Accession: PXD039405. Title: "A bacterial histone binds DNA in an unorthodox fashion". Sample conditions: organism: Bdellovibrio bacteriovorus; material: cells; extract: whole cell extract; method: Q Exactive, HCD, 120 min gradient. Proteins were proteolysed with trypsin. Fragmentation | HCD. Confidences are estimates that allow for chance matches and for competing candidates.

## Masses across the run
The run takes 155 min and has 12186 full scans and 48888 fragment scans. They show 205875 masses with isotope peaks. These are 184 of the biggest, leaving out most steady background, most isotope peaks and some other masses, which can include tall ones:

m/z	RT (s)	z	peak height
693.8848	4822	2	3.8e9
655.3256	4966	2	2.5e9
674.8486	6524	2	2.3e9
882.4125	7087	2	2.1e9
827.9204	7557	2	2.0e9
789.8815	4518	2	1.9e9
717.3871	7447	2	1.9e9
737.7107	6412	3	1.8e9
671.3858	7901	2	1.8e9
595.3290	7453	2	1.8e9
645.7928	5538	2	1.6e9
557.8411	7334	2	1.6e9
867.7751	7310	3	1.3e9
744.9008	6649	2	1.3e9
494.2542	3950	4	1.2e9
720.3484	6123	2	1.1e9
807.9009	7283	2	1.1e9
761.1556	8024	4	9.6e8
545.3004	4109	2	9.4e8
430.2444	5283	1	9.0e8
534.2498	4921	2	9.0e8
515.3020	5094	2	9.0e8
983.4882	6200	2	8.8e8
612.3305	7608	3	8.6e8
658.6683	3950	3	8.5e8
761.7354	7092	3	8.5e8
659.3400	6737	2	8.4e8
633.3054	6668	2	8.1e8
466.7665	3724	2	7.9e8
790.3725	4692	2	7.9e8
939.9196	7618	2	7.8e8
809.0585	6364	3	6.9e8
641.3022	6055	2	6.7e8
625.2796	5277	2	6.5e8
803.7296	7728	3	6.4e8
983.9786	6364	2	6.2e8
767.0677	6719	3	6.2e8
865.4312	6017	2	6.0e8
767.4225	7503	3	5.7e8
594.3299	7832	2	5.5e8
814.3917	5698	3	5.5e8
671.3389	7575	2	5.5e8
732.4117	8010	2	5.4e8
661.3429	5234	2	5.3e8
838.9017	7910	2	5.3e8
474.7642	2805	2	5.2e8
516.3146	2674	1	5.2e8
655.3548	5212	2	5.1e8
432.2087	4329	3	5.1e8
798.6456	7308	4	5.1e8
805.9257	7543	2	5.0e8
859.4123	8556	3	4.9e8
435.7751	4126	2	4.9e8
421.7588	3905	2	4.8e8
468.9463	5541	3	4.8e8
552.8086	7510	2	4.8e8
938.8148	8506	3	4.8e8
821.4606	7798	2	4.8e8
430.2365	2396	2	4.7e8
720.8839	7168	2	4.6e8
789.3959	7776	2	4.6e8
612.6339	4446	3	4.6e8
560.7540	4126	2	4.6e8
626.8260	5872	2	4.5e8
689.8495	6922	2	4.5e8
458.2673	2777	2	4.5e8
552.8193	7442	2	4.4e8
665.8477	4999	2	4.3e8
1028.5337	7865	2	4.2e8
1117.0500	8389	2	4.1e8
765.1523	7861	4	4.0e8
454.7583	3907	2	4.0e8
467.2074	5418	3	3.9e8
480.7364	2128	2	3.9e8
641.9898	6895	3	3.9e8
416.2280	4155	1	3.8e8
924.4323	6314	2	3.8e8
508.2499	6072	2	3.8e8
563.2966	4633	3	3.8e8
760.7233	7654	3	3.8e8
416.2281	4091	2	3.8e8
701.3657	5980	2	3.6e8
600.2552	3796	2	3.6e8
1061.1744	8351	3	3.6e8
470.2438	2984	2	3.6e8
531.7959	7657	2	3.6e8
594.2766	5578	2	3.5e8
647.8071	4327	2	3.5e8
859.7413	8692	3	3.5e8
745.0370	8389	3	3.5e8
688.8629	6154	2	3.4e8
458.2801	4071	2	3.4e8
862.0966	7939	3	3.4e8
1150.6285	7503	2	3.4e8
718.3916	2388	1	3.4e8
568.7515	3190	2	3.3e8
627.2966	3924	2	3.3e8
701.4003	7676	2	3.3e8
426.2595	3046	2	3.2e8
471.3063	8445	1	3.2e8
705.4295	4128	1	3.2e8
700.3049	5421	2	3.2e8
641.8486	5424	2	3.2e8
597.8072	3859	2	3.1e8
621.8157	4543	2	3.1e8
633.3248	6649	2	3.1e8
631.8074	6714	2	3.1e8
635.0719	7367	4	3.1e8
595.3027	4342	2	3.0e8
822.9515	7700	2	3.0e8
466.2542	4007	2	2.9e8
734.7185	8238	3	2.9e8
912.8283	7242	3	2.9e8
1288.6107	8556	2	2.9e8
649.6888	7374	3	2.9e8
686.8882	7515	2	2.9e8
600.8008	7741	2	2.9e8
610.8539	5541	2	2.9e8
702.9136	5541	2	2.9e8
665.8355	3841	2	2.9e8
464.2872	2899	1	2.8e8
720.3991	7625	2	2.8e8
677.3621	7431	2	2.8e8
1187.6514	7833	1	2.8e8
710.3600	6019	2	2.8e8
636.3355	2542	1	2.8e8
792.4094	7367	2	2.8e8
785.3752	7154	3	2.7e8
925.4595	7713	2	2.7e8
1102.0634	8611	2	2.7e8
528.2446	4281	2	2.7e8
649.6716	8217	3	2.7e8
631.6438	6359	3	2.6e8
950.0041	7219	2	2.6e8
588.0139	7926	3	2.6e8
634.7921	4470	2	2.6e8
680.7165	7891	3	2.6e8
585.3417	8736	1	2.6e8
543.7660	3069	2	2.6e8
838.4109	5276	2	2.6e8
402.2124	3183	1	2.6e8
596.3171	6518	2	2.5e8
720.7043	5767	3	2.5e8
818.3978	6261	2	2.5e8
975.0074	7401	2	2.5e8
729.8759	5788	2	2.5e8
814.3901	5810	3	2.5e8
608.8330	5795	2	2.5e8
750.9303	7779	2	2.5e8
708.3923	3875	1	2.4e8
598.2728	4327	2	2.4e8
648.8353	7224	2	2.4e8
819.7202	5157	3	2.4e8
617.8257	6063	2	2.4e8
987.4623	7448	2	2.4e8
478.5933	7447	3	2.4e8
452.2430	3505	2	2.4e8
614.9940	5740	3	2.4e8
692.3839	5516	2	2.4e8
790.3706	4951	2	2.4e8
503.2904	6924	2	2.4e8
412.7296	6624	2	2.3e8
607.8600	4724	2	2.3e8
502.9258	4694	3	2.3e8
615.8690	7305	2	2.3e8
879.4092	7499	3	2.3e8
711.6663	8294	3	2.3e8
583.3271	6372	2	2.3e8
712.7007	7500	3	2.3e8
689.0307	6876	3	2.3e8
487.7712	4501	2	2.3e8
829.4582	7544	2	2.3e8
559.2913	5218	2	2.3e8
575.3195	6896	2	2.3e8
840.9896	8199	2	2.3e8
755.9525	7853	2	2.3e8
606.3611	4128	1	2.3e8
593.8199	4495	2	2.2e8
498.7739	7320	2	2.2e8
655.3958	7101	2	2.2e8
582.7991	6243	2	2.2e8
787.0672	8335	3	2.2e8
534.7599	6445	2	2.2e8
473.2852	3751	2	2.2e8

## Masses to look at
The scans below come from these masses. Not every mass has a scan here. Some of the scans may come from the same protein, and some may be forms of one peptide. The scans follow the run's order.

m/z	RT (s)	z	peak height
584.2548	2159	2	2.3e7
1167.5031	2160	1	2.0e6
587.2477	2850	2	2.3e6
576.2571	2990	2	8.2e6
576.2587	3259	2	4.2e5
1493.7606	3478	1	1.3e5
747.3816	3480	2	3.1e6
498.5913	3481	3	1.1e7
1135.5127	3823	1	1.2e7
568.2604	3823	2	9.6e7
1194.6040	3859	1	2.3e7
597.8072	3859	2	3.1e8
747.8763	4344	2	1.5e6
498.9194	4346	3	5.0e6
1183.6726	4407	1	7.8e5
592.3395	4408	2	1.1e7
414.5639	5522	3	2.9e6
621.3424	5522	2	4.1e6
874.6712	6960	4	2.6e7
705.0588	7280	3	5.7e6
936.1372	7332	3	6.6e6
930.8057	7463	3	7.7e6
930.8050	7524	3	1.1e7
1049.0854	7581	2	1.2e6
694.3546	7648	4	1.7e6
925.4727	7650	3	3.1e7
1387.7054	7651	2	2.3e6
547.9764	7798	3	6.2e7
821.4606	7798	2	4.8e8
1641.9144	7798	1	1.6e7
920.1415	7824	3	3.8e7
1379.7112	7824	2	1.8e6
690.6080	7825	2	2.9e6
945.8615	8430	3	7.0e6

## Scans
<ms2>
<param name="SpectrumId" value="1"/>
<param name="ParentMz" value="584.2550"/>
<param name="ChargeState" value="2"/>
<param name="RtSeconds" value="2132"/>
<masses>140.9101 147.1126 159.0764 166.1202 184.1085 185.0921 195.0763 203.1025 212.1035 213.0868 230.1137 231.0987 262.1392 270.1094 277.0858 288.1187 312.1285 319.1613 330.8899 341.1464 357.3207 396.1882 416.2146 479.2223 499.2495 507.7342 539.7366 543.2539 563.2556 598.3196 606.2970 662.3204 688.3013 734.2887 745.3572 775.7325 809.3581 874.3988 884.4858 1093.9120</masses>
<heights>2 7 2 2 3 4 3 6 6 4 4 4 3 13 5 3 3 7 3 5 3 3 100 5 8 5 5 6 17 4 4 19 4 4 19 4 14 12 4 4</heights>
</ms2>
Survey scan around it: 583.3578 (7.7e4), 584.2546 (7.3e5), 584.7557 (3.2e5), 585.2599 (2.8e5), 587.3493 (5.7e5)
Likeliest peptide: AGTEM(ox)VM(ox)PGDK [99%]
Matched peaks:
147.1126  y1
159.0764  GT internal
203.1025  TE-CO internal
212.1035  b3-H2O
213.0868  TE-H2O internal
230.1137  b3
231.0987  TE internal
262.1392  y2
270.1094  PGD internal
277.0858  EM(ox) internal
288.1187  GTE internal
319.1613  y3
341.1464  b4-H2O
416.2146  y4
499.2495  y5-CH4SO
539.7366  y10-H2O++
563.2556  y5
598.3196  y6-CH4SO
662.3204  y6
688.3013  b7-CH4SO
734.2887  b7-H2O
745.3572  y7-CH4SO
809.3581  y7
874.3988  y8-CH4SO

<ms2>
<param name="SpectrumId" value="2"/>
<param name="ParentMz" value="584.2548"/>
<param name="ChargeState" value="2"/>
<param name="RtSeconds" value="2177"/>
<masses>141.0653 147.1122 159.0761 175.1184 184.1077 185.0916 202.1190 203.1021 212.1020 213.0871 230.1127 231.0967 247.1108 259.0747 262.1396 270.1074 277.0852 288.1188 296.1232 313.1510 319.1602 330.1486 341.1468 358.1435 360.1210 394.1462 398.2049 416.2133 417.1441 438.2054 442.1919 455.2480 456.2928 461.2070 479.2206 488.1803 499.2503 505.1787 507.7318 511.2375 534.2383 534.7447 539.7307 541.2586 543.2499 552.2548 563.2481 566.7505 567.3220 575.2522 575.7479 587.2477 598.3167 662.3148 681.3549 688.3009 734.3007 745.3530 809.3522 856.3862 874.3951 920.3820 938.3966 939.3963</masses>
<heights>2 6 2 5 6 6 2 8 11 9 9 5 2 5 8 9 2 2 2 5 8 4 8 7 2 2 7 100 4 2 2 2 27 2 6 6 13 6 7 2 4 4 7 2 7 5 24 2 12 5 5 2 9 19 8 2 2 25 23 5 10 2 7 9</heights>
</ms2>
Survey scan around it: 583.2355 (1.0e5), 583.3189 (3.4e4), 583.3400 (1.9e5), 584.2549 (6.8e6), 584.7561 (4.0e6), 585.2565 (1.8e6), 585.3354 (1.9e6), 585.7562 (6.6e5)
The same precursor as scan 1. Shared peaks include that scan's b3, y1, y2, y3, y4, y5, y6 and y7.
Likeliest peptide: AGTEM(ox)VM(ox)PGDK [99%]
Matched peaks:
141.0653  GT-H2O internal
147.1122  y1
159.0761  GT internal
202.1190  a3
203.1021  TE-CO internal
212.1020  b3-H2O
213.0871  TE-H2O internal
230.1127  b3
231.0967  TE internal
247.1108  M(ox)V internal
259.0747  EM(ox)-H2O internal
262.1396  y2
270.1074  PGD internal
277.0852  EM(ox) internal
288.1188  GTE internal
319.1602  y3
341.1468  b4-H2O
394.1462  M(ox)VM(ox) internal
398.2049  y4-H2O
416.2133  y4
417.1441  M(ox)PGD internal
442.1919  b5-CH4SO
488.1803  b5-H2O
499.2503  y5-CH4SO
539.7307  y10-H2O++
541.2586  b6-CH4SO
552.2548  precursor-CH4SO++
563.2481  y5
575.2522  precursor-H2O++
587.2477  b6-H2O
598.3167  y6-CH4SO
662.3148  y6
745.3530  y7-CH4SO
809.3522  y7
874.3951  y8-CH4SO
920.3820  y8-H2O
938.3966  y8

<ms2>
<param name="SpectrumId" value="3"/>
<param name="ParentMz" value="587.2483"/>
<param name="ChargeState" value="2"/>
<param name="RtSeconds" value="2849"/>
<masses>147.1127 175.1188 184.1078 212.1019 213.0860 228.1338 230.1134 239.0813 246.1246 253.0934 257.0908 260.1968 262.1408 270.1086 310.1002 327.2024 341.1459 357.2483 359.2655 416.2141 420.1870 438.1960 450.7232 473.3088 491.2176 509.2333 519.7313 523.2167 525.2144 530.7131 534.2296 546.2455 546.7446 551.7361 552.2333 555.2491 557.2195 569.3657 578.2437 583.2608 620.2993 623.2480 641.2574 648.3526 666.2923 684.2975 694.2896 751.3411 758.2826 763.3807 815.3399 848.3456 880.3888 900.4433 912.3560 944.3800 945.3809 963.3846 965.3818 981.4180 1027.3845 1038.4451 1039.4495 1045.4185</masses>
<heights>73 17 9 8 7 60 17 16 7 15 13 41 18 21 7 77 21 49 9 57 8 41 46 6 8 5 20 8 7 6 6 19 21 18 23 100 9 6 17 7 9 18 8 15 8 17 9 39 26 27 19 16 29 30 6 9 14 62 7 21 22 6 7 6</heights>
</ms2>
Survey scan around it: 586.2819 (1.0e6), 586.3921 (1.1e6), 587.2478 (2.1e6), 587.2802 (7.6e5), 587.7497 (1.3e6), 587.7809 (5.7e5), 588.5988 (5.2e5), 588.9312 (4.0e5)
Likeliest peptide: unassigned

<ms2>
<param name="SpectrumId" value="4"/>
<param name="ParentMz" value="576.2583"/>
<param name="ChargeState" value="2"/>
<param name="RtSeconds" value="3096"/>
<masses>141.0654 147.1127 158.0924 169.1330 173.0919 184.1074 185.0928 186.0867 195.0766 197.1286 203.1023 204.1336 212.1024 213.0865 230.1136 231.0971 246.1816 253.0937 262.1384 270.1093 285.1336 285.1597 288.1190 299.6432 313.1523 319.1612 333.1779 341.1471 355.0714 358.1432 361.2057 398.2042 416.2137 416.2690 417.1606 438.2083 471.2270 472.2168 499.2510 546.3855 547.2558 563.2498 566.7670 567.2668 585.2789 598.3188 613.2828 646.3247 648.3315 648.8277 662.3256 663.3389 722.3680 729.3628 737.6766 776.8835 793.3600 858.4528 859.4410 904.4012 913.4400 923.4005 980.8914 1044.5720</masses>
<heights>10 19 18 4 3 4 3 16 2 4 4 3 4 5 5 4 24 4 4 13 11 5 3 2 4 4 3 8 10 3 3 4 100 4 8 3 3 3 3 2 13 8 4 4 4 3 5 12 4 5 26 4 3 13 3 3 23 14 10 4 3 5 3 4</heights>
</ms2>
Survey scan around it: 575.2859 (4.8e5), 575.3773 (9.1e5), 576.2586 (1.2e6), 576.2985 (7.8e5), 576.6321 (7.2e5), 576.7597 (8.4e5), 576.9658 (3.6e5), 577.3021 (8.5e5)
Compared with scan 2, the neutral mass is about 15.99 Da lighter. Shared peaks include scan 2's b3, y1, y2, y3 and y4. Moved by the same mass: that scan's y5 to 547.2558, y6 to 646.3247, y7 to 793.3600.
Likeliest peptide: AGTEM(ox)VMPGDK [70%] / AGTEMVM(ox)PGDK [30%]
Matched peaks, taking the likeliest candidate:
147.1127  y1
212.1024  b3-H2O
230.1136  b3
262.1384  y2
270.1093  PGD internal
288.1190  GTE internal
319.1612  y3
341.1471  b4-H2O
398.2042  y4-H2O
416.2137  y4
547.2558  y5
646.3247  y6
729.3628  y7-CH4SO
793.3600  y7

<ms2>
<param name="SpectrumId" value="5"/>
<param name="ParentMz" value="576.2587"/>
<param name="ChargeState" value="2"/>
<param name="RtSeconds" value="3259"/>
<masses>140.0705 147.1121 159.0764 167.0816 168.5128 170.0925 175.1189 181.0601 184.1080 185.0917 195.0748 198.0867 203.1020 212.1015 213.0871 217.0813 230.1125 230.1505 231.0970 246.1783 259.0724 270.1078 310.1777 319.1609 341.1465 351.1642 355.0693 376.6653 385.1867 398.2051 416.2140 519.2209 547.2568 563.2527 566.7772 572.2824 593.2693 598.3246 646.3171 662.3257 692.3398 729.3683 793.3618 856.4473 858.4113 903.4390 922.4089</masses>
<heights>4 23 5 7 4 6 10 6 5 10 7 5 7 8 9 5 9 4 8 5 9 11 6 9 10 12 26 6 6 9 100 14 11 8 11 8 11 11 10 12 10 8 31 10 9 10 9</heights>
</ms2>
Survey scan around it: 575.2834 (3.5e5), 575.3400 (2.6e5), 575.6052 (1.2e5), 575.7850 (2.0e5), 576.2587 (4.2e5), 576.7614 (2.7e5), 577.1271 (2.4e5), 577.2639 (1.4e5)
Compared with scan 2, the neutral mass is about 15.99 Da lighter. Recurring here: that scan's b3, y1, y3 and y4. Moved by the same mass: scan 2's y5 to 547.2568, y6 to 646.3171, y7 to 793.3618, y8 to 922.4089.
Likeliest peptide: AGTEM(ox)VMPGDK [60%] / AGTEMVM(ox)PGDK [40%]
Matched peaks, taking the likeliest candidate:
147.1121  y1
159.0764  GT internal
203.1020  TE-CO internal
212.1015  b3-H2O
213.0871  TE-H2O internal
230.1125  b3
231.0970  TE internal
270.1078  PGD internal
319.1609  y3
341.1465  b4-H2O
398.2051  y4-H2O
416.2140  y4
547.2568  y5
646.3171  y6
793.3618  y7
922.4089  y8

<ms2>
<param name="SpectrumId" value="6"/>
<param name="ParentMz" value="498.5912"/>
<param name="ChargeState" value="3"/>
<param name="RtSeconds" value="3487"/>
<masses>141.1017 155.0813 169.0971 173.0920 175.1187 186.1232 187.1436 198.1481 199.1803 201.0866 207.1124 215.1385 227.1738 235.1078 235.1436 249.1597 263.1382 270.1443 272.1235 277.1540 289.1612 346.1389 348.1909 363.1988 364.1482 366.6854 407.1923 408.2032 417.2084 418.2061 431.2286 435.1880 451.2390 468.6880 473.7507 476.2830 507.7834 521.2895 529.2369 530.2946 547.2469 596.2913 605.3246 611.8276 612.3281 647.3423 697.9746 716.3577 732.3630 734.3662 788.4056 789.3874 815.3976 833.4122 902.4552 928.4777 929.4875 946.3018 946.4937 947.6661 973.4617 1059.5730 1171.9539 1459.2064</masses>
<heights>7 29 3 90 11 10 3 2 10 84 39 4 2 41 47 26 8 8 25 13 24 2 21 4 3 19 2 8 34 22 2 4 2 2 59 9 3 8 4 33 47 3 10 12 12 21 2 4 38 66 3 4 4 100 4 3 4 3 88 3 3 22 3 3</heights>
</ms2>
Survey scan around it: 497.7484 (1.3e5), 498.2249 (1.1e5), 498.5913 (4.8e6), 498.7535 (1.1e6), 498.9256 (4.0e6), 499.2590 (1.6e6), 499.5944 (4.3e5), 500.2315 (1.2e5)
Likeliest peptide: AEAYILTK(cam)EEGGR [90%]
Matched peaks:
173.0920  a2
175.1187  y1
187.1436  LT-CO internal
199.1803  IL-CO internal
201.0866  b2
207.1124  AY-CO internal
215.1385  LT internal
227.1738  IL internal
235.1078  AY internal
249.1597  YI-CO internal
272.1235  b3
277.1540  YI internal
289.1612  y3
346.1389  EAY-H2O internal
348.1909  AYI internal
364.1482  EAY internal
366.6854  y6++
407.1923  a4
408.2032  y7-H2O++
417.2084  y7++
418.2061  y4
435.1880  b4
473.7507  y8++
521.2895  y9-H2O++
529.2369  y5-H2O
530.2946  y9++
547.2469  y5
611.8276  y10++
612.3281  y10++ isotope
647.3423  y11++
732.3630  y6
815.3976  y7-H2O
833.4122  y7
928.4777  y8-H2O
929.4875  y8-H2O isotope
946.4937  y8
1059.5730  y9

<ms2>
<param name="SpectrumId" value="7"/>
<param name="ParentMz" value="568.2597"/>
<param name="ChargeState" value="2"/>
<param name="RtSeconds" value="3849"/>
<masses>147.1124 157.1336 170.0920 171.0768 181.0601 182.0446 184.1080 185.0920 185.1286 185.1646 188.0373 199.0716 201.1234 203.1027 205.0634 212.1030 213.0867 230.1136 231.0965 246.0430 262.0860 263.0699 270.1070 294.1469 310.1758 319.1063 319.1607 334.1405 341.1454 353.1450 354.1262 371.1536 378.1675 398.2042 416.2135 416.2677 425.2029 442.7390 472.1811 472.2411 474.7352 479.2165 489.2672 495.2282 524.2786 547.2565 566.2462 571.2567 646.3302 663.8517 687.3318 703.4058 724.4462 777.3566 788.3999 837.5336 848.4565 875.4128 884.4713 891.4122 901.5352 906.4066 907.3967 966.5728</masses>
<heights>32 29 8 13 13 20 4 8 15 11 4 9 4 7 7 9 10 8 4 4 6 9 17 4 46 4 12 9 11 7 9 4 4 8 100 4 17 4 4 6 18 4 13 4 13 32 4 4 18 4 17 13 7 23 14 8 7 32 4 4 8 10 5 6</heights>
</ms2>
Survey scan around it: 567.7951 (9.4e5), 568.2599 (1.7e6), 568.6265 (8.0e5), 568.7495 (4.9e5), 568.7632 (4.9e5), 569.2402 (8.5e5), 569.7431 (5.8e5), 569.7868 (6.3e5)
Compared with scan 2, the neutral mass is about 31.99 Da lighter. Recurring here: scan 2's b3, y1, y3 and y4. Moved by the same mass: scan 2's y7 to 777.3566, y8 to 906.4066.
Likeliest peptide: AGTEMVMPGDK [99%]
Matched peaks:
147.1124  y1
212.1030  b3-H2O
230.1136  b3
270.1070  PGD internal
319.1607  y3
341.1454  b4-H2O
398.2042  y4-H2O
416.2135  y4
472.1811  b5-H2O
495.2282  y9-H2O++
547.2565  y5
571.2567  b6-H2O
646.3302  y6
777.3566  y7
906.4066  y8

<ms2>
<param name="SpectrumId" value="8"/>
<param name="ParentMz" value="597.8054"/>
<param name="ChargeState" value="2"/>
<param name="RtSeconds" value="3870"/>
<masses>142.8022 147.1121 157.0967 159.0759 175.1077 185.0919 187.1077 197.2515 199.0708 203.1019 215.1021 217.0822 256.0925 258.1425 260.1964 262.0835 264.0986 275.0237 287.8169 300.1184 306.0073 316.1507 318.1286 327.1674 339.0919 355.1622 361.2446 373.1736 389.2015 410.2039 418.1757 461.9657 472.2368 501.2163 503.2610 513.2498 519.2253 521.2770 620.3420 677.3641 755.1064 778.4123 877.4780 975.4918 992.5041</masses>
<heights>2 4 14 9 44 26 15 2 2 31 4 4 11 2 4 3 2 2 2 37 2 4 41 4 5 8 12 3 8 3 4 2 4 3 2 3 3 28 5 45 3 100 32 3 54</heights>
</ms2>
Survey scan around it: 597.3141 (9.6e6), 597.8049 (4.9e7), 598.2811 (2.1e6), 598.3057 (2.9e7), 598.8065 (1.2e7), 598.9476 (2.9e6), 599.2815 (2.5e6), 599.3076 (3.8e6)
Likeliest peptide: TTDVTGVC(cam)TLK [99%]
Matched peaks:
147.1121  y1
157.0967  GV internal
159.0759  TG internal
175.1077  a2
185.0919  b2-H2O
187.1077  DV-CO internal
199.0708  TD-H2O internal
203.1019  b2
215.1021  DV internal
217.0822  TD internal
258.1425  VTG internal
260.1964  y2
262.0835  C(cam)T internal
300.1184  b3-H2O
316.1507  TDV internal
318.1286  b3
361.2446  y3
373.1736  DVTG internal
418.1757  TGVC(cam) internal
503.2610  y4-H2O
521.2770  y4
620.3420  y5
677.3641  y6
778.4123  y7
877.4780  y8
992.5041  y9

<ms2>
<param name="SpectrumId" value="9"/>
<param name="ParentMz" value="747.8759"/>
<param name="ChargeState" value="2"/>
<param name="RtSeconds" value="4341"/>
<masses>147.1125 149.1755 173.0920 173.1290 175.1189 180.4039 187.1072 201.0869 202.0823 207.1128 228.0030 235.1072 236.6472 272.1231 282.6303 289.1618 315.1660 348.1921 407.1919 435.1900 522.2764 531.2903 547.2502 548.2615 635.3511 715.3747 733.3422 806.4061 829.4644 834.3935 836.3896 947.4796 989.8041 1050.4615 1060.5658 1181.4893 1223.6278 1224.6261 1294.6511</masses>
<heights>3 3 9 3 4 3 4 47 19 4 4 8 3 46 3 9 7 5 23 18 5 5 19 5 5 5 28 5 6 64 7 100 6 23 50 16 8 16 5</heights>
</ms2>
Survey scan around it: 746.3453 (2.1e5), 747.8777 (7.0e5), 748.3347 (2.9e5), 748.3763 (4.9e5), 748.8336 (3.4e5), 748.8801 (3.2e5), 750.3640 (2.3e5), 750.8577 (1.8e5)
Against scan 6, this peptide measures about 0.99 Da heavier. Recurring here: scan 6's b2, b3, b4, y1, y3 and y5. Moved by the same mass: scan 6's y6 to 733.3422, y7 to 834.3935, y8 to 947.4796, y9 to 1060.5658.
Likeliest peptide: AEAYILTK(cm)EEGGR [75%] / something unlisted [25%]
Matched peaks:
173.0920  a2
175.1189  y1
201.0869  b2
207.1128  AY-CO internal
235.1072  AY internal
272.1231  b3
289.1618  y3
348.1921  AYI internal
407.1919  a4
435.1900  b4
522.2764  y9-NH3++
547.2502  y5
548.2615  b5
733.3422  y6
834.3935  y7
947.4796  y8
1060.5658  y9
1223.6278  y10
1294.6511  y11

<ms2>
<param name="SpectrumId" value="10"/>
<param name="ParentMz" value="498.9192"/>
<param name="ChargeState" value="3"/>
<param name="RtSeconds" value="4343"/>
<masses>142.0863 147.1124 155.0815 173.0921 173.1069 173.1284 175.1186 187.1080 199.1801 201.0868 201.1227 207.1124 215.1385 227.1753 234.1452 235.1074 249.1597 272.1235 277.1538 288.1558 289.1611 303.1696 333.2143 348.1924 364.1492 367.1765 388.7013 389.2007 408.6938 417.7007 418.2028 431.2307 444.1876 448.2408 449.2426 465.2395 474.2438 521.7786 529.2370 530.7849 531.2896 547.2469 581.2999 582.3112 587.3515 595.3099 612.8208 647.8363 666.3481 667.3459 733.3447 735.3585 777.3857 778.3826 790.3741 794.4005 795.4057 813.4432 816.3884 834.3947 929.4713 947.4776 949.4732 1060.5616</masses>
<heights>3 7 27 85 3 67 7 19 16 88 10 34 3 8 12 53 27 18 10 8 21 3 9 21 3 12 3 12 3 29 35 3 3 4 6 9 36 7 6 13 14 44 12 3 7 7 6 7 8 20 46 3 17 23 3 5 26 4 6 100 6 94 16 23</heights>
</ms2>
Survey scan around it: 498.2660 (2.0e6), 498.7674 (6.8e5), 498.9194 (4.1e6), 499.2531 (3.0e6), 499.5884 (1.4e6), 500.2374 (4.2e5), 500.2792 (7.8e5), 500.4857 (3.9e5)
Relative to scan 6, this peptide measures about 0.98 Da heavier. Shared peaks include that scan's b2, b3, y1, y3, y4 and y5. Moved by the same mass, divided by the ion's charge: scan 6's y6 to 733.3447, y6++ to 367.1765, y7 to 834.3947, y7++ to 417.7007, y8 to 947.4776.
Likeliest peptide: AEAYILTK(cm)EEGGR [75%] / something unlisted [25%]
Matched peaks:
173.0921  a2
175.1186  y1
199.1801  IL-CO internal
201.0868  b2
207.1124  AY-CO internal
215.1385  LT internal
227.1753  IL internal
235.1074  AY internal
249.1597  YI-CO internal
272.1235  b3
277.1538  YI internal
288.1558  TK(cm) internal
289.1611  y3
348.1924  AYI internal
364.1492  EAY internal
367.1765  y6++
408.6938  y7-H2O++
417.7007  y7++
418.2028  y4
465.2395  y8-H2O++
474.2438  y8++
521.7786  y9-H2O++
529.2370  y5-H2O
530.7849  y9++
531.2896  y9++ isotope
547.2469  y5
647.8363  y11++
733.3447  y6
816.3884  y7-H2O
834.3947  y7
929.4713  y8-H2O
947.4776  y8
1060.5616  y9

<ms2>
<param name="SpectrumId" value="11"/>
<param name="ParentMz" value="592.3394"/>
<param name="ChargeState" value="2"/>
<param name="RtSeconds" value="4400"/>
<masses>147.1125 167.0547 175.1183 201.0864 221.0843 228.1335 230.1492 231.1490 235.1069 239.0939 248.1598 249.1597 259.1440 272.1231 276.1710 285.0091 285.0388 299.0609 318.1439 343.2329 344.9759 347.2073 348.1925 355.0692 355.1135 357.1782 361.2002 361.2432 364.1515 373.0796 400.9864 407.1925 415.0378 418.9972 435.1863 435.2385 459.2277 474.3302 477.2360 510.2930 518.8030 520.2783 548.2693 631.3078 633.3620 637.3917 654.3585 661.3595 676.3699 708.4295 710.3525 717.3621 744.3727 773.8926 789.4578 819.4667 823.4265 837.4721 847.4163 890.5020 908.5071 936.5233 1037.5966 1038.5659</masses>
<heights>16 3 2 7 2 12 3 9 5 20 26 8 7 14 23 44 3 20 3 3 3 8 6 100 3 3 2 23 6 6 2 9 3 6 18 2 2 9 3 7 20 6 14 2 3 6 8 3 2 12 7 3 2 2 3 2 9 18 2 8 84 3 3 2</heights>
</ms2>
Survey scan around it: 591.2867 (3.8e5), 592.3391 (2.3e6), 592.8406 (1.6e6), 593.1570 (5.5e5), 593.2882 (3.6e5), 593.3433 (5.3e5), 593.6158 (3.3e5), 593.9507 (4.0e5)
Likeliest peptide: FKAEAYILTK [99%]
Matched peaks:
147.1125  y1
201.0864  AE internal
230.1492  y2-H2O
235.1069  AY internal
248.1598  y2
259.1440  b2-NH3
272.1231  AEA internal
276.1710  b2
343.2329  y3-H2O
347.2073  b3
348.1925  AYI internal
361.2432  y3
364.1515  EAY internal
435.1863  AEAY internal
459.2277  b4-NH3
474.3302  y4
477.2360  EAYI internal
510.2930  y9-NH3++
518.8030  y9++
637.3917  y5
708.4295  y6
710.3525  b6
819.4667  y7-H2O
823.4265  b7
837.4721  y7
890.5020  y8-H2O
908.5071  y8
936.5233  b8

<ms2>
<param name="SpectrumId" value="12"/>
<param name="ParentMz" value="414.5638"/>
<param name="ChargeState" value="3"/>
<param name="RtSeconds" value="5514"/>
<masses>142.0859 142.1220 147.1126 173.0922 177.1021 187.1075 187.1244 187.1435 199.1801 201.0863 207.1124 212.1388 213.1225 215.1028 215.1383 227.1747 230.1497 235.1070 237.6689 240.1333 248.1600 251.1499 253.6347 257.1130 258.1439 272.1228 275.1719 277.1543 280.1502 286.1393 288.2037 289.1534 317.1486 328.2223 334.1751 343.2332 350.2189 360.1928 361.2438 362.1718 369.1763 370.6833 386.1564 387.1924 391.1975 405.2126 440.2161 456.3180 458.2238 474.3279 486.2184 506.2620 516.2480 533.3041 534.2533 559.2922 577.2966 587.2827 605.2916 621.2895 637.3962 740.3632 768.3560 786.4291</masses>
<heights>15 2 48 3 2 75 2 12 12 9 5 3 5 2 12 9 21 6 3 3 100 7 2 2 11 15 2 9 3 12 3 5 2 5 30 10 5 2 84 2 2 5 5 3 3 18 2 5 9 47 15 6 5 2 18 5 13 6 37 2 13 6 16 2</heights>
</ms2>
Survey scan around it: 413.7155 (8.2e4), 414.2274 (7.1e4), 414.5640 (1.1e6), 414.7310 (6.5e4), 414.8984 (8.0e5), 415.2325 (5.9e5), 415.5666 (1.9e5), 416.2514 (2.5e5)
Against scan 11, the neutral mass is about 58.01 Da heavier. Recurring here: scan 11's y1, y2, y3, y4 and y5. Shifted by that mass: that scan's b2 to 334.1751, b3 to 405.2126, b6 to 768.3560.
Likeliest peptide: FK(cm)AEAYILTK [70%] / something unlisted [30%]
Matched peaks:
147.1126  y1
173.0922  AE-CO internal
187.1435  LT-CO internal
199.1801  IL-CO internal
201.0863  AE internal
207.1124  AY-CO internal
215.1383  LT internal
227.1747  IL internal
230.1497  y2-H2O
235.1070  AY internal
237.6689  y4++
248.1600  y2
258.1439  K(cm)A internal
272.1228  AEA internal
277.1543  YI internal
317.1486  b2-NH3
328.2223  ILT internal
334.1751  b2
343.2332  y3-H2O
361.2438  y3
405.2126  b3
456.3180  y4-H2O
458.2238  K(cm)AEA internal
474.3279  y4
506.2620  a4
516.2480  b4-H2O
534.2533  b4
577.2966  a5
587.2827  b5-H2O
605.2916  b5
637.3962  y5
740.3632  a6
768.3560  b6

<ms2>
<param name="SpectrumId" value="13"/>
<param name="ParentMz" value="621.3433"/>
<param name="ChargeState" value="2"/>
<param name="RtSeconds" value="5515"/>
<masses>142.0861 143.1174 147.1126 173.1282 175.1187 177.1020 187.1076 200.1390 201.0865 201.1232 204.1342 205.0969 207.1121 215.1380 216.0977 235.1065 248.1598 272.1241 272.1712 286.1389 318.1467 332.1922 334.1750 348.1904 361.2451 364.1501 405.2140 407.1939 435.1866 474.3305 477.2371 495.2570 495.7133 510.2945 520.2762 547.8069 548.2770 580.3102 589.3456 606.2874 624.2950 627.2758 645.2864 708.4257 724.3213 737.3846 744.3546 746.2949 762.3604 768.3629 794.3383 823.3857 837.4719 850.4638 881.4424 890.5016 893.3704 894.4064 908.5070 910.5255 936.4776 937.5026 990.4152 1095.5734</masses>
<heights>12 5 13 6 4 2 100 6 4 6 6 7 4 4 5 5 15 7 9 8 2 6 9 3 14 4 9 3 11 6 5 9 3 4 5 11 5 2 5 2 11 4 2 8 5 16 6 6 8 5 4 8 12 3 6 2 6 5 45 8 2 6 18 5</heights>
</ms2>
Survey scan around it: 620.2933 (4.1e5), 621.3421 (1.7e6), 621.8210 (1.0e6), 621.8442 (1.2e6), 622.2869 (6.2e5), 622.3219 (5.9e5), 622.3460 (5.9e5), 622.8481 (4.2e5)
Relative to scan 11, this peptide measures about 58.01 Da heavier. Recurring here: that scan's y1, y2, y3, y4, y6, y7 and y8. Moved by the same mass, divided by the ion's charge: scan 11's b2 to 334.1750, b3 to 405.2140, b6 to 768.3629, b7 to 881.4424, y9++ to 547.8069.
Likeliest peptide: FK(cm)AEAYILTK [75%] / something unlisted [25%]
Matched peaks:
147.1126  y1
248.1598  y2
272.1241  AEA internal
334.1750  b2
348.1904  AYI internal
361.2451  y3
364.1501  EAY internal
405.2140  b3
435.1866  AEAY internal
474.3305  y4
477.2371  EAYI internal
547.8069  y9++
708.4257  y6
768.3629  b6
837.4719  y7
881.4424  b7
890.5016  y8-H2O
908.5070  y8
1095.5734  b9

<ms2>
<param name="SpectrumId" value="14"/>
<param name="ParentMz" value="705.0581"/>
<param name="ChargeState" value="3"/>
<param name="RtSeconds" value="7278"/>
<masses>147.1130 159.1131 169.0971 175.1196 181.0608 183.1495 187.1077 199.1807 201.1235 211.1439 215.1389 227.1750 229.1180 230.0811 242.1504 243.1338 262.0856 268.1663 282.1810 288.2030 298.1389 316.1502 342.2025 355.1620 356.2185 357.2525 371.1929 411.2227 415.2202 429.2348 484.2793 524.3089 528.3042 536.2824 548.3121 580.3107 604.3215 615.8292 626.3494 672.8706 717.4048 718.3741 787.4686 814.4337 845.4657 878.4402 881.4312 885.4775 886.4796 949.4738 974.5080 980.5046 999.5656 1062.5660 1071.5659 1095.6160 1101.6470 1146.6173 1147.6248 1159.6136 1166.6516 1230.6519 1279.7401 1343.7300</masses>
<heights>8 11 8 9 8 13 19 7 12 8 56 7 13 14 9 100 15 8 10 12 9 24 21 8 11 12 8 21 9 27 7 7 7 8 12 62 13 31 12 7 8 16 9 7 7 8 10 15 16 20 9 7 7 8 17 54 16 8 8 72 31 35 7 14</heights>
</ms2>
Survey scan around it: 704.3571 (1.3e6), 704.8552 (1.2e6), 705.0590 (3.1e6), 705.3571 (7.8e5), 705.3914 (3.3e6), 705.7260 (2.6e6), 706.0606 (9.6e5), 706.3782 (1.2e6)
Likeliest peptide: IEVSVELIAPIAM(ox)EK(cam)ELR [70%] / something unlisted [30%]
Matched peaks:
159.1131  VS-CO internal
169.0971  AP internal
175.1196  y1
183.1495  PI-CO internal
187.1077  VS internal
199.1807  LI-CO internal
201.1235  EV-CO internal
211.1439  PI internal
215.1389  a2
227.1750  LI internal
229.1180  EV internal
243.1338  b2
282.1810  IAP internal
288.2030  y2
298.1389  EVS-H2O internal
316.1502  EVS internal
342.2025  b3
356.2185  ELI internal
411.2227  b4-H2O
415.2202  EVSV internal
429.2348  b4
528.3042  b5
548.3121  y9-CH4SO++
580.3107  y9++
615.8292  y10++
878.4402  y6
885.4775  y7-CH4SO
886.4796  y15++
949.4738  y7
1062.5660  y8
1095.6160  y9-CH4SO
1159.6136  y9
1166.6516  y10-CH4SO
1230.6519  y10
1279.7401  y11-CH4SO
1343.7300  y11

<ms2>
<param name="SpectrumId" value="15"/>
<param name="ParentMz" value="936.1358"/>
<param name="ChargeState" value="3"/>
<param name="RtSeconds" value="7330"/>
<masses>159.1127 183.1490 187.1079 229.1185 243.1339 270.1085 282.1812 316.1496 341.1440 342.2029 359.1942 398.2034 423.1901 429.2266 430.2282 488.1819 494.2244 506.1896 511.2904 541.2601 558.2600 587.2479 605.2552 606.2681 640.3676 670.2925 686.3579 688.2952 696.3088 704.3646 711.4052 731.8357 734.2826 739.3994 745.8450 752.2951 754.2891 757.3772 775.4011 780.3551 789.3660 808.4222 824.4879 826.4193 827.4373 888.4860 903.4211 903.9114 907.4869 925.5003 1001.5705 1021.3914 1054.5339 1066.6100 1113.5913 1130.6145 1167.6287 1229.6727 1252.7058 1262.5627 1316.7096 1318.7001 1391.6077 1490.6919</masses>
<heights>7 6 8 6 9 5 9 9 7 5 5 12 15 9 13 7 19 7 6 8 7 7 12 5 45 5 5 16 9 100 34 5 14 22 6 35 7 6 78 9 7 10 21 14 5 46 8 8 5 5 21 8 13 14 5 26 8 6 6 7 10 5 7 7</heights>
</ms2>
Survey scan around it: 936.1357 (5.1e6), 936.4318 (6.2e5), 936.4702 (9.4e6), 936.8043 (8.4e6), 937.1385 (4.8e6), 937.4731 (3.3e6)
Likeliest peptide: AGTEMVM(diox)PGDKIEVSVELIAPIAM(ox)EK [50%] / AGTEM(diox)VMPGDKIEVSVELIAPIAM(ox)EK [40%]
Matched peaks, taking the likeliest candidate:
159.1127  VS-CO internal
187.1079  VS internal
229.1185  EV internal
243.1339  IE internal
270.1085  PGD internal
282.1812  IAP internal
316.1496  EVS internal
341.1440  b4-H2O
342.2029  IEV internal
359.1942  y3-CH4SO
398.2034  PGDK internal
423.1901  y3
430.2282  y4-CH4SO
494.2244  y4
511.2904  PGDKI internal
558.2600  PIAM(ox)E internal
640.3676  y6-CH4SO
686.3579  y6-H2O
696.3088  b13++
704.3646  y6
711.4052  y7-CH4SO
734.2826  b7-H2O
745.8450  b14++
752.2951  b7
757.3772  y7-H2O
775.4011  y7
780.3551  b15-H2O++
789.3660  b15++
824.4879  y8-CH4SO
888.4860  y8
903.4211  b17++
1001.5705  y9
1021.3914  b10
1066.6100  y10-CH4SO
1113.5913  y10-NH3
1130.6145  y10
1229.6727  y11
1252.7058  y12-CH4SO
1262.5627  b12
1316.7096  y12
1391.6077  b13
1490.6919  b14

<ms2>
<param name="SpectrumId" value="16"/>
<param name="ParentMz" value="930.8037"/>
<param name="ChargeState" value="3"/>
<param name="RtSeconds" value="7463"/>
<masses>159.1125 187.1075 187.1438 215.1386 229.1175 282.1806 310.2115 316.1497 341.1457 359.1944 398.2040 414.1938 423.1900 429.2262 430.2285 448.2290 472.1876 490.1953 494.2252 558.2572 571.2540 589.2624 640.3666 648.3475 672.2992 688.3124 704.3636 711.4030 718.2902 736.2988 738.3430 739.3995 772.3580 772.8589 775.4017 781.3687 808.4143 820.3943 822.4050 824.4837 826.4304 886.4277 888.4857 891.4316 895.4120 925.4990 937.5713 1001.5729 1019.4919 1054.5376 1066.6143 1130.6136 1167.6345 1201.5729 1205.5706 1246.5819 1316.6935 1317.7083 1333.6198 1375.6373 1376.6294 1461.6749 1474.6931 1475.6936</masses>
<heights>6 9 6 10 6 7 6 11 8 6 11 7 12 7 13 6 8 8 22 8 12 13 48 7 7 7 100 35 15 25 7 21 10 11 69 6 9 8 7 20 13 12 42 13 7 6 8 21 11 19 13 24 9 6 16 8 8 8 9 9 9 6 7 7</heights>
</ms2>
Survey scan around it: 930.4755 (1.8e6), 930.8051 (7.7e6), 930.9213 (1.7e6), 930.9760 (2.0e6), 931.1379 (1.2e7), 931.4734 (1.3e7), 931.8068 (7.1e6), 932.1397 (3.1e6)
Likeliest peptide: AGTEMVM(ox)PGDKIEVSVELIAPIAM(ox)EK [99%]
Matched peaks:
159.1125  VS-CO internal
187.1075  VS internal
229.1175  EV internal
282.1806  IAP internal
316.1497  EVS internal
341.1457  b4-H2O
359.1944  y3-CH4SO
398.2040  PGDK internal
423.1900  y3
430.2285  y4-CH4SO
472.1876  b5-H2O
490.1953  b5
494.2252  y4
558.2572  PIAM(ox)E internal
571.2540  b6-H2O
589.2624  b6
640.3666  y6-CH4SO
672.2992  b7-CH4SO
688.3124  b13++
704.3636  y6
711.4030  y7-CH4SO
718.2902  b7-H2O
736.2988  b7
772.3580  b15-H2O++
772.8589  b15-NH3++
775.4017  y7
781.3687  b15++
824.4837  y8-CH4SO
886.4277  b17-H2O++
888.4857  y8
895.4120  b17++
937.5713  y9-CH4SO
1001.5729  y9
1066.6143  y10-CH4SO
1130.6136  y10
1246.5819  b12
1316.6935  y12
1317.7083  y12 isotope
1375.6373  b13
1376.6294  b13 isotope
1474.6931  b14
1475.6936  b14 isotope

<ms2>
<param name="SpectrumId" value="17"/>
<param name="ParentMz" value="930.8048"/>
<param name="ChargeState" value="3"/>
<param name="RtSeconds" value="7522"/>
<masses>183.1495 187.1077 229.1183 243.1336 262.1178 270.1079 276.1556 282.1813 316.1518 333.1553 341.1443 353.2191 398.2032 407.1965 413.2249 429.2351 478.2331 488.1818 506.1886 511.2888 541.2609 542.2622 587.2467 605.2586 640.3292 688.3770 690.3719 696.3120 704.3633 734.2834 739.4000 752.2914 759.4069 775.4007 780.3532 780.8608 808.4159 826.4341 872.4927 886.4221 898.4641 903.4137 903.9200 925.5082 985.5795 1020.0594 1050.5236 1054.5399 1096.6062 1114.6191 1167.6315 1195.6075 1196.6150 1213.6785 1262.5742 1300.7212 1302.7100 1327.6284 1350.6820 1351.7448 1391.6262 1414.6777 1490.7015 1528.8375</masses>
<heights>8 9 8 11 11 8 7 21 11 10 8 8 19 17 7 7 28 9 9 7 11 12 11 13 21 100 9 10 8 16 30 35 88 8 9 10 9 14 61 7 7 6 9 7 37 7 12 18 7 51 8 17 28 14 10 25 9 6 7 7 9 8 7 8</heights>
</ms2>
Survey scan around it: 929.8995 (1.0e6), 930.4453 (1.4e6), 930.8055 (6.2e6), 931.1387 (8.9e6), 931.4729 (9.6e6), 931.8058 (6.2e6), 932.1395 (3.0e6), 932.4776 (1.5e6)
Likeliest peptide: AGTEM(ox)VM(ox)PGDKIEVSVELIAPIAMEK [99%]
Matched peaks:
187.1077  VS internal
229.1183  EV internal
243.1336  IE internal
270.1079  PGD internal
276.1556  y2
282.1813  IAP internal
316.1518  EVS internal
341.1443  b4-H2O
353.2191  APIA internal
398.2032  PGDK internal
407.1965  y3
413.2249  PIAM internal
429.2351  IEVS internal
478.2331  y4
488.1818  b5-H2O
506.1886  b5
511.2888  PGDKI internal
541.2609  b6-CH4SO
542.2622  PIAME internal
587.2467  b6-H2O
605.2586  b6
640.3292  PGDKIE internal
688.3770  y6
696.3120  b13++
734.2834  b7-H2O
752.2914  b7
759.4069  y7
780.3532  b15-H2O++
780.8608  b15-NH3++
872.4927  y8
903.4137  b17++
903.9200  b17++ isotope
985.5795  y9
1020.0594  y19++
1096.6062  y10-H2O
1114.6191  y10
1213.6785  y11
1262.5742  b12
1300.7212  y12
1327.6284  b13-CH4SO
1391.6262  b13
1490.7015  b14
1528.8375  y14

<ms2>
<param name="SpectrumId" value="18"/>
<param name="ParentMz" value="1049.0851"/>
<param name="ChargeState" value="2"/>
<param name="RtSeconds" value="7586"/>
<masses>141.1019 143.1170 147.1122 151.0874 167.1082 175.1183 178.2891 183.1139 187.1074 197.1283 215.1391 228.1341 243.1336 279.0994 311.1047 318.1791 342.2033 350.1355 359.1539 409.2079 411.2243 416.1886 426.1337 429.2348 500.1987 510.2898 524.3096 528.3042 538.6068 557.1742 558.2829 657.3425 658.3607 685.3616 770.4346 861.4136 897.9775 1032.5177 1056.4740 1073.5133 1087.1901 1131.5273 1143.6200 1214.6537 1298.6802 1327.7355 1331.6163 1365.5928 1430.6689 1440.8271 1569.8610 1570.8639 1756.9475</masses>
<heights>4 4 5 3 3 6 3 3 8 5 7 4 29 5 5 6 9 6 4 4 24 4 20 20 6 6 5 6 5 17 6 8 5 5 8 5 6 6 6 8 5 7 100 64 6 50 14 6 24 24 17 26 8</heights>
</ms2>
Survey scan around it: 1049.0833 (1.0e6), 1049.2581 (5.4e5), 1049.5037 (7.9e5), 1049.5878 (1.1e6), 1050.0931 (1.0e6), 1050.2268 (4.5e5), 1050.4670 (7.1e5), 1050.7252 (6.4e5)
Likeliest peptide: IEVSVELIAPIAMEK(cam)ELR [65%] / something unlisted [35%]
Matched peaks:
175.1183  y1
187.1074  VS internal
215.1391  a2
243.1336  b2
342.2033  b3
411.2243  b4-H2O
429.2348  b4
510.2898  b5-H2O
528.3042  b5
657.3425  b6
770.4346  b7
1143.6200  y9
1214.6537  y10
1327.7355  y11
1440.8271  y12
1569.8610  y13
1570.8639  y13 isotope

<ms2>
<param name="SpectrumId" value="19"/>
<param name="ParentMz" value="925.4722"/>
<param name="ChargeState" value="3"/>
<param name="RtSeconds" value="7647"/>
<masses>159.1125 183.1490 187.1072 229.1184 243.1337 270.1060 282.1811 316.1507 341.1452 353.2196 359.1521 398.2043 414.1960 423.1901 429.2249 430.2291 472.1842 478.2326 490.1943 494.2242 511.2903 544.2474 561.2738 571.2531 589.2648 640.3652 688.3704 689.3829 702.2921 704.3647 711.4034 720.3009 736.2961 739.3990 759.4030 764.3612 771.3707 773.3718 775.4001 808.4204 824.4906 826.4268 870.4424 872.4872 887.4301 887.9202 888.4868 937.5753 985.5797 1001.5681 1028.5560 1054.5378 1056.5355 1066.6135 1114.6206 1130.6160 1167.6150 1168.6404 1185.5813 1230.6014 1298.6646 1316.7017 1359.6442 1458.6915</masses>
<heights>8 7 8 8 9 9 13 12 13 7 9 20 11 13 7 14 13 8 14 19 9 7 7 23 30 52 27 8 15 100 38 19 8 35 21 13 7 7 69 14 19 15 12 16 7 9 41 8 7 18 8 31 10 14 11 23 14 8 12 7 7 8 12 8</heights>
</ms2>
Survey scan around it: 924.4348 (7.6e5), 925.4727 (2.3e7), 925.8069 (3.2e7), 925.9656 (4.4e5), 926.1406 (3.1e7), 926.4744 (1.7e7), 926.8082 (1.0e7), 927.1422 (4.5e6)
Against scan 16, this peptide measures about 15.99 Da lighter. Shared peaks include scan 16's y3, y4, y6, y7, y8, y9, y10 and y12. Shifted by that mass, divided by the ion's charge: that scan's b7 to 720.3009, b12 to 1230.6014, b13 to 1359.6442, b14 to 1458.6915, b15++ to 773.3718.
Likeliest peptide: AGTEMVMPGDKIEVSVELIAPIAM(ox)EK [99%]
Matched peaks:
159.1125  VS-CO internal
187.1072  VS internal
229.1184  EV internal
243.1337  IE internal
270.1060  PGD internal
282.1811  IAP internal
316.1507  EVS internal
341.1452  b4-H2O
353.2196  APIA internal
359.1521  b4
398.2043  PGDK internal
423.1901  y3
430.2291  y4-CH4SO
472.1842  b5-H2O
490.1943  b5
494.2242  y4
511.2903  PGDKI internal
571.2531  b6-H2O
589.2648  b6
640.3652  y6-CH4SO
702.2921  b7-H2O
704.3647  y6
711.4034  y7-CH4SO
720.3009  b7
764.3612  b15-H2O++
773.3718  b15++
775.4001  y7
824.4906  y8-CH4SO
887.4301  b17++
888.4868  y8
937.5753  y9-CH4SO
1001.5681  y9
1066.6135  y10-CH4SO
1130.6160  y10
1167.6150  b23-H2O++
1230.6014  b12
1316.7017  y12
1359.6442  b13
1458.6915  b14

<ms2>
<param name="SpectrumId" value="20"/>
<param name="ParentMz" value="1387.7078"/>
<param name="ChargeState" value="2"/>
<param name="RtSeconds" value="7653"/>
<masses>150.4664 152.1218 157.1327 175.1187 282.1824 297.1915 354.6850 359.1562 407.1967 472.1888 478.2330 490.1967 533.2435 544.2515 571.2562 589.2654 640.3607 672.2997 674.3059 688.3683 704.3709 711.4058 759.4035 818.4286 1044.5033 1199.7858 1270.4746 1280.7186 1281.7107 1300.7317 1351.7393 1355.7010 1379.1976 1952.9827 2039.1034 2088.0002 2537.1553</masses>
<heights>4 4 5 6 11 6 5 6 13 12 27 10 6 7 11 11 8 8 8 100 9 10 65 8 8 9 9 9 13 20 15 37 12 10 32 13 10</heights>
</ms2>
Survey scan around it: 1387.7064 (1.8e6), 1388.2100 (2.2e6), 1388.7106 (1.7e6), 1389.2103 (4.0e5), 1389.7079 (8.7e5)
The same neutral mass as scan 19, at another charge and at about the same time. A modification may sit on another residue here, which would move the fragments between the two sites. Shared peaks include scan 19's b4, b5 and b6.
Likeliest peptide: AGTEMVM(ox)PGDKIEVSVELIAPIAMEK [90%]
Matched peaks:
282.1824  IAP internal
359.1562  b4
407.1967  y3
472.1888  b5-H2O
478.2330  y4
490.1967  b5
571.2562  b6-H2O
589.2654  b6
672.2997  b7-CH4SO
688.3683  y6
759.4035  y7
1300.7317  y12
1355.7010  precursor-CH4SO++
1379.1976  precursor-NH3++
2039.1034  y19

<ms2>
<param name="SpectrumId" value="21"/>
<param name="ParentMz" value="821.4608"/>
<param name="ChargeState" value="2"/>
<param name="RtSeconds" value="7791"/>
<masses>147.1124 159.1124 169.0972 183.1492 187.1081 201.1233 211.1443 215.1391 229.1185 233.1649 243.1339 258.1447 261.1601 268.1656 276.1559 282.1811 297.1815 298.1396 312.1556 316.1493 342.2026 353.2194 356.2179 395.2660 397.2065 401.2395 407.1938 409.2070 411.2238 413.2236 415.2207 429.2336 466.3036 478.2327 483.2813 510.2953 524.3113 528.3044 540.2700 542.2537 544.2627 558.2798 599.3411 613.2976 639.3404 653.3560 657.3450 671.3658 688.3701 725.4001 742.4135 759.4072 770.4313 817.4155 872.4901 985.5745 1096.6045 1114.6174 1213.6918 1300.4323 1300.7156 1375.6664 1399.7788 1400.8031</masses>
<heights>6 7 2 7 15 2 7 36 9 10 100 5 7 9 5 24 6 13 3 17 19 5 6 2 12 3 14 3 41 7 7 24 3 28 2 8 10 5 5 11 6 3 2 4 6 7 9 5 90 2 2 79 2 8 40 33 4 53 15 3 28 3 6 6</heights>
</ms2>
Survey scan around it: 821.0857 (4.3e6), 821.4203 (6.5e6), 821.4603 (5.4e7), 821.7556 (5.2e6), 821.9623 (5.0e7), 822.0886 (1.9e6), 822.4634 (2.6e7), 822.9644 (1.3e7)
Relative to scan 20, the neutral mass is about 1132.49 Da lighter. Shared peaks include that scan's y3, y4, y6, y7 and y12.
Likeliest peptide: IEVSVELIAPIAMEK [99%]
Matched peaks:
147.1124  y1
159.1124  VS-CO internal
169.0972  AP internal
183.1492  PI-CO internal
187.1081  VS internal
201.1233  EV-CO internal
211.1443  PI internal
215.1391  a2
229.1185  EV internal
243.1339  b2
258.1447  y2-H2O
276.1559  y2
282.1811  IAP internal
298.1396  EVS-H2O internal
316.1493  EVS internal
342.2026  b3
353.2194  APIA internal
356.2179  ELI internal
395.2660  LIAP internal
401.2395  a4
407.1938  y3
411.2238  b4-H2O
413.2236  PIAM internal
415.2207  EVSV internal
429.2336  b4
478.2327  y4
510.2953  b5-H2O
528.3044  b5
639.3404  b6-H2O
657.3450  b6
688.3701  y6
759.4072  y7
770.4313  b7
872.4901  y8
985.5745  y9
1096.6045  y10-H2O
1114.6174  y10
1213.6918  y11
1300.7156  y12
1399.7788  y13

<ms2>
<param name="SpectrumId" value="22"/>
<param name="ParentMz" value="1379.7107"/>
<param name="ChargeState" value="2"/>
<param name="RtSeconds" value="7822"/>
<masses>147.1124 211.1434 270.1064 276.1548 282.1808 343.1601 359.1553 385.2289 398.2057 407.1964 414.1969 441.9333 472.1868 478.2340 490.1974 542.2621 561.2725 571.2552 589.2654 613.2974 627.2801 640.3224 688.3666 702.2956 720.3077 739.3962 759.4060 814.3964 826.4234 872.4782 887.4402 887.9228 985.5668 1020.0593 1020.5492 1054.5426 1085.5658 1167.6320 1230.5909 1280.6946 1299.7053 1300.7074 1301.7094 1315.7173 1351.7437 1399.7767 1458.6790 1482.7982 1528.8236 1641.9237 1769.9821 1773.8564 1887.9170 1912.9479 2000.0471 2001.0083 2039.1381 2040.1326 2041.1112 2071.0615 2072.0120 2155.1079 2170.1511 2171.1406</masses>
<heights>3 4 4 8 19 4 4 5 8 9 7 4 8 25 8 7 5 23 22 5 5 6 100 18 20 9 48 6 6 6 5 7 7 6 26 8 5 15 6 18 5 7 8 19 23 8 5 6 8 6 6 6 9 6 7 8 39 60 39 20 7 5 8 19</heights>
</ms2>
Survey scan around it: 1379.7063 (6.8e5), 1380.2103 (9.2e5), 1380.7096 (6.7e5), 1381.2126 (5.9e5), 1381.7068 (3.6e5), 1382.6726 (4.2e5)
Against scan 19, the neutral mass is about 15.99 Da lighter. Recurring here: scan 19's b4, b5, b6, b7, b12, b14 and b17++. Shifted by that mass: that scan's y3 to 407.1964, y4 to 478.2340, y6 to 688.3666, y7 to 759.4060, y9 to 985.5668.
Likeliest peptide: AGTEMVMPGDKIEVSVELIAPIAMEK [99%]
Matched peaks:
147.1124  y1
211.1434  PI internal
270.1064  PGD internal
276.1548  y2
282.1808  IAP internal
359.1553  b4
398.2057  PGDK internal
407.1964  y3
472.1868  b5-H2O
478.2340  y4
490.1974  b5
542.2621  PIAME internal
561.2725  a6
571.2552  b6-H2O
589.2654  b6
688.3666  y6
702.2956  b7-H2O
720.3077  b7
759.4060  y7
814.3964  b16-NH3++
872.4782  y8
887.4402  b17++
985.5668  y9
1020.0593  y19++
1085.5658  y20++
1230.5909  b12
1300.7074  y12
1301.7094  y12 isotope
1399.7767  y13
1458.6790  b14
1528.8236  y14
1641.9237  y15
1769.9821  y16
1773.8564  b17
2000.0471  b19
2039.1381  y19
2040.1326  y19 isotope
2071.0615  b20
2170.1511  y20
2171.1406  y20 isotope

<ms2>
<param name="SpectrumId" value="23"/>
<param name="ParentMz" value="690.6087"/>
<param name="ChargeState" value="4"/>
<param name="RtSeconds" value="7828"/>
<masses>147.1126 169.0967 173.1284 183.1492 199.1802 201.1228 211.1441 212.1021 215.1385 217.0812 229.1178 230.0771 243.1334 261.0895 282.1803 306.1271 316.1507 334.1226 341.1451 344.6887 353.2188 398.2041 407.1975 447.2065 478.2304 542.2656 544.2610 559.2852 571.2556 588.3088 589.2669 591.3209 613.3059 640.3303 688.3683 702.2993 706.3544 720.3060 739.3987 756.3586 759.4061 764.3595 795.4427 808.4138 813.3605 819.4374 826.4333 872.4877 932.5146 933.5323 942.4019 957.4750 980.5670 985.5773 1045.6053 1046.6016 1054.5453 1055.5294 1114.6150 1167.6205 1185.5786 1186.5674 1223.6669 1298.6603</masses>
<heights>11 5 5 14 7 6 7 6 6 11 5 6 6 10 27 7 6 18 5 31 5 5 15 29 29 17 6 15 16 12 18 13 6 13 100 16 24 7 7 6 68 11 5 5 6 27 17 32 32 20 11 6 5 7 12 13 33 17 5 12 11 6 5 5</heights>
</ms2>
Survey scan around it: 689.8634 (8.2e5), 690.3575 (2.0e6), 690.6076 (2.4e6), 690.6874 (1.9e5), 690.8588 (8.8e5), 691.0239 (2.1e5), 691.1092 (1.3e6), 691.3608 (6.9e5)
Likeliest peptide: AGTEMVMPGDKIEVSVELIAPIAMEK picked at isotope +1 [90%]
Matched peaks:
147.1126  y1
169.0967  AP internal
183.1492  PI-CO internal
201.1228  EV-CO internal
211.1441  PI internal
212.1021  b3-H2O
215.1385  IE-CO internal
229.1178  EV internal
243.1334  IE internal
261.0895  EM internal
282.1803  IAP internal
316.1507  EVS internal
341.1451  b4-H2O
344.6887  y6++
353.2188  APIA internal
398.2041  PGDK internal
407.1975  y3
478.2304  y4
542.2656  PIAME internal
571.2556  b6-H2O
589.2669  b6
591.3209  y5
640.3303  PGDKIE internal
688.3683  y6
702.2993  b7-H2O
720.3060  b7
759.4061  y7
764.3595  b15-H2O++
872.4877  y8
985.5773  y9
1114.6150  y10
1167.6205  b23-H2O++

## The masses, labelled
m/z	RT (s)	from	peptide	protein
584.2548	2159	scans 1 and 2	AGTEM(ox)VM(ox)PGDK	tuf
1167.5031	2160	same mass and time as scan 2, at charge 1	AGTEM(ox)VM(ox)PGDK	tuf
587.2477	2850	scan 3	unlabelled	-
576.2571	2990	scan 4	AGTEM(ox)VMPGDK (site uncertain)	tuf
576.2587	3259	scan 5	AGTEM(ox)VMPGDK (site uncertain)	tuf
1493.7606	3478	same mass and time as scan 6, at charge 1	AEAYILTK(cam)EEGGR	tuf
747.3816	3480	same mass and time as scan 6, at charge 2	AEAYILTK(cam)EEGGR	tuf
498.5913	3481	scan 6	AEAYILTK(cam)EEGGR	tuf
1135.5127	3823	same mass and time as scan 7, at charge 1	AGTEMVMPGDK	tuf
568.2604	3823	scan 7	AGTEMVMPGDK	tuf
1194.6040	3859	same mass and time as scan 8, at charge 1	TTDVTGVC(cam)TLK	tuf
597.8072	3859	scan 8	TTDVTGVC(cam)TLK	tuf
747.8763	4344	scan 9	AEAYILTK(cm)EEGGR (uncertain)	tuf, if the peptide is right
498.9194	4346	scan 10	AEAYILTK(cm)EEGGR (uncertain)	tuf, if the peptide is right
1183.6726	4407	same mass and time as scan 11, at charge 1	FKAEAYILTK	tuf
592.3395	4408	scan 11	FKAEAYILTK	tuf
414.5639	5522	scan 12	FK(cm)AEAYILTK (uncertain)	tuf, if the peptide is right
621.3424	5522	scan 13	FK(cm)AEAYILTK (uncertain)	tuf, if the peptide is right
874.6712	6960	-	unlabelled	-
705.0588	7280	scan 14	IEVSVELIAPIAM(ox)EK(cam)ELR (uncertain)	tuf, if the peptide is right
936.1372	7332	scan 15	AGTEMVM(diox)PGDKIEVSVELIAPIAM(ox)EK (site uncertain)	tuf
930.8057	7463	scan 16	AGTEMVM(ox)PGDKIEVSVELIAPIAM(ox)EK	tuf
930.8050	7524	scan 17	AGTEM(ox)VM(ox)PGDKIEVSVELIAPIAMEK	tuf
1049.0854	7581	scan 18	IEVSVELIAPIAMEK(cam)ELR (uncertain)	tuf, if the peptide is right
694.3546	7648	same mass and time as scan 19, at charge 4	AGTEMVMPGDKIEVSVELIAPIAM(ox)EK	tuf
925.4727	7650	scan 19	AGTEMVMPGDKIEVSVELIAPIAM(ox)EK	tuf
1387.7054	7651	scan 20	AGTEMVM(ox)PGDKIEVSVELIAPIAMEK	tuf
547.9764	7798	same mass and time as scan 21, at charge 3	IEVSVELIAPIAMEK	tuf
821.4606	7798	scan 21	IEVSVELIAPIAMEK	tuf
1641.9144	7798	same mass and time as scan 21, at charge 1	IEVSVELIAPIAMEK	tuf
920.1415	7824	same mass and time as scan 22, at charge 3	AGTEMVMPGDKIEVSVELIAPIAMEK	tuf
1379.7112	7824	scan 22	AGTEMVMPGDKIEVSVELIAPIAMEK	tuf
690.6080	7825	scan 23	AGTEMVMPGDKIEVSVELIAPIAMEK picked at isotope +1	tuf
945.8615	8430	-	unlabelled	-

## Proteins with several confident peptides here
- Scans 1, 2, 4, 5, 6, 7, 8, 11, 15, 16, 17, 19, 20, 21, 22 and 23: 6 peptides of Elongation factor Tu (tuf, Q6MJ00). These scans cover residues 307-321 and 337-373 of its 396 residues. Scans 9, 10, 12, 13, 14 and 18 may belong here too.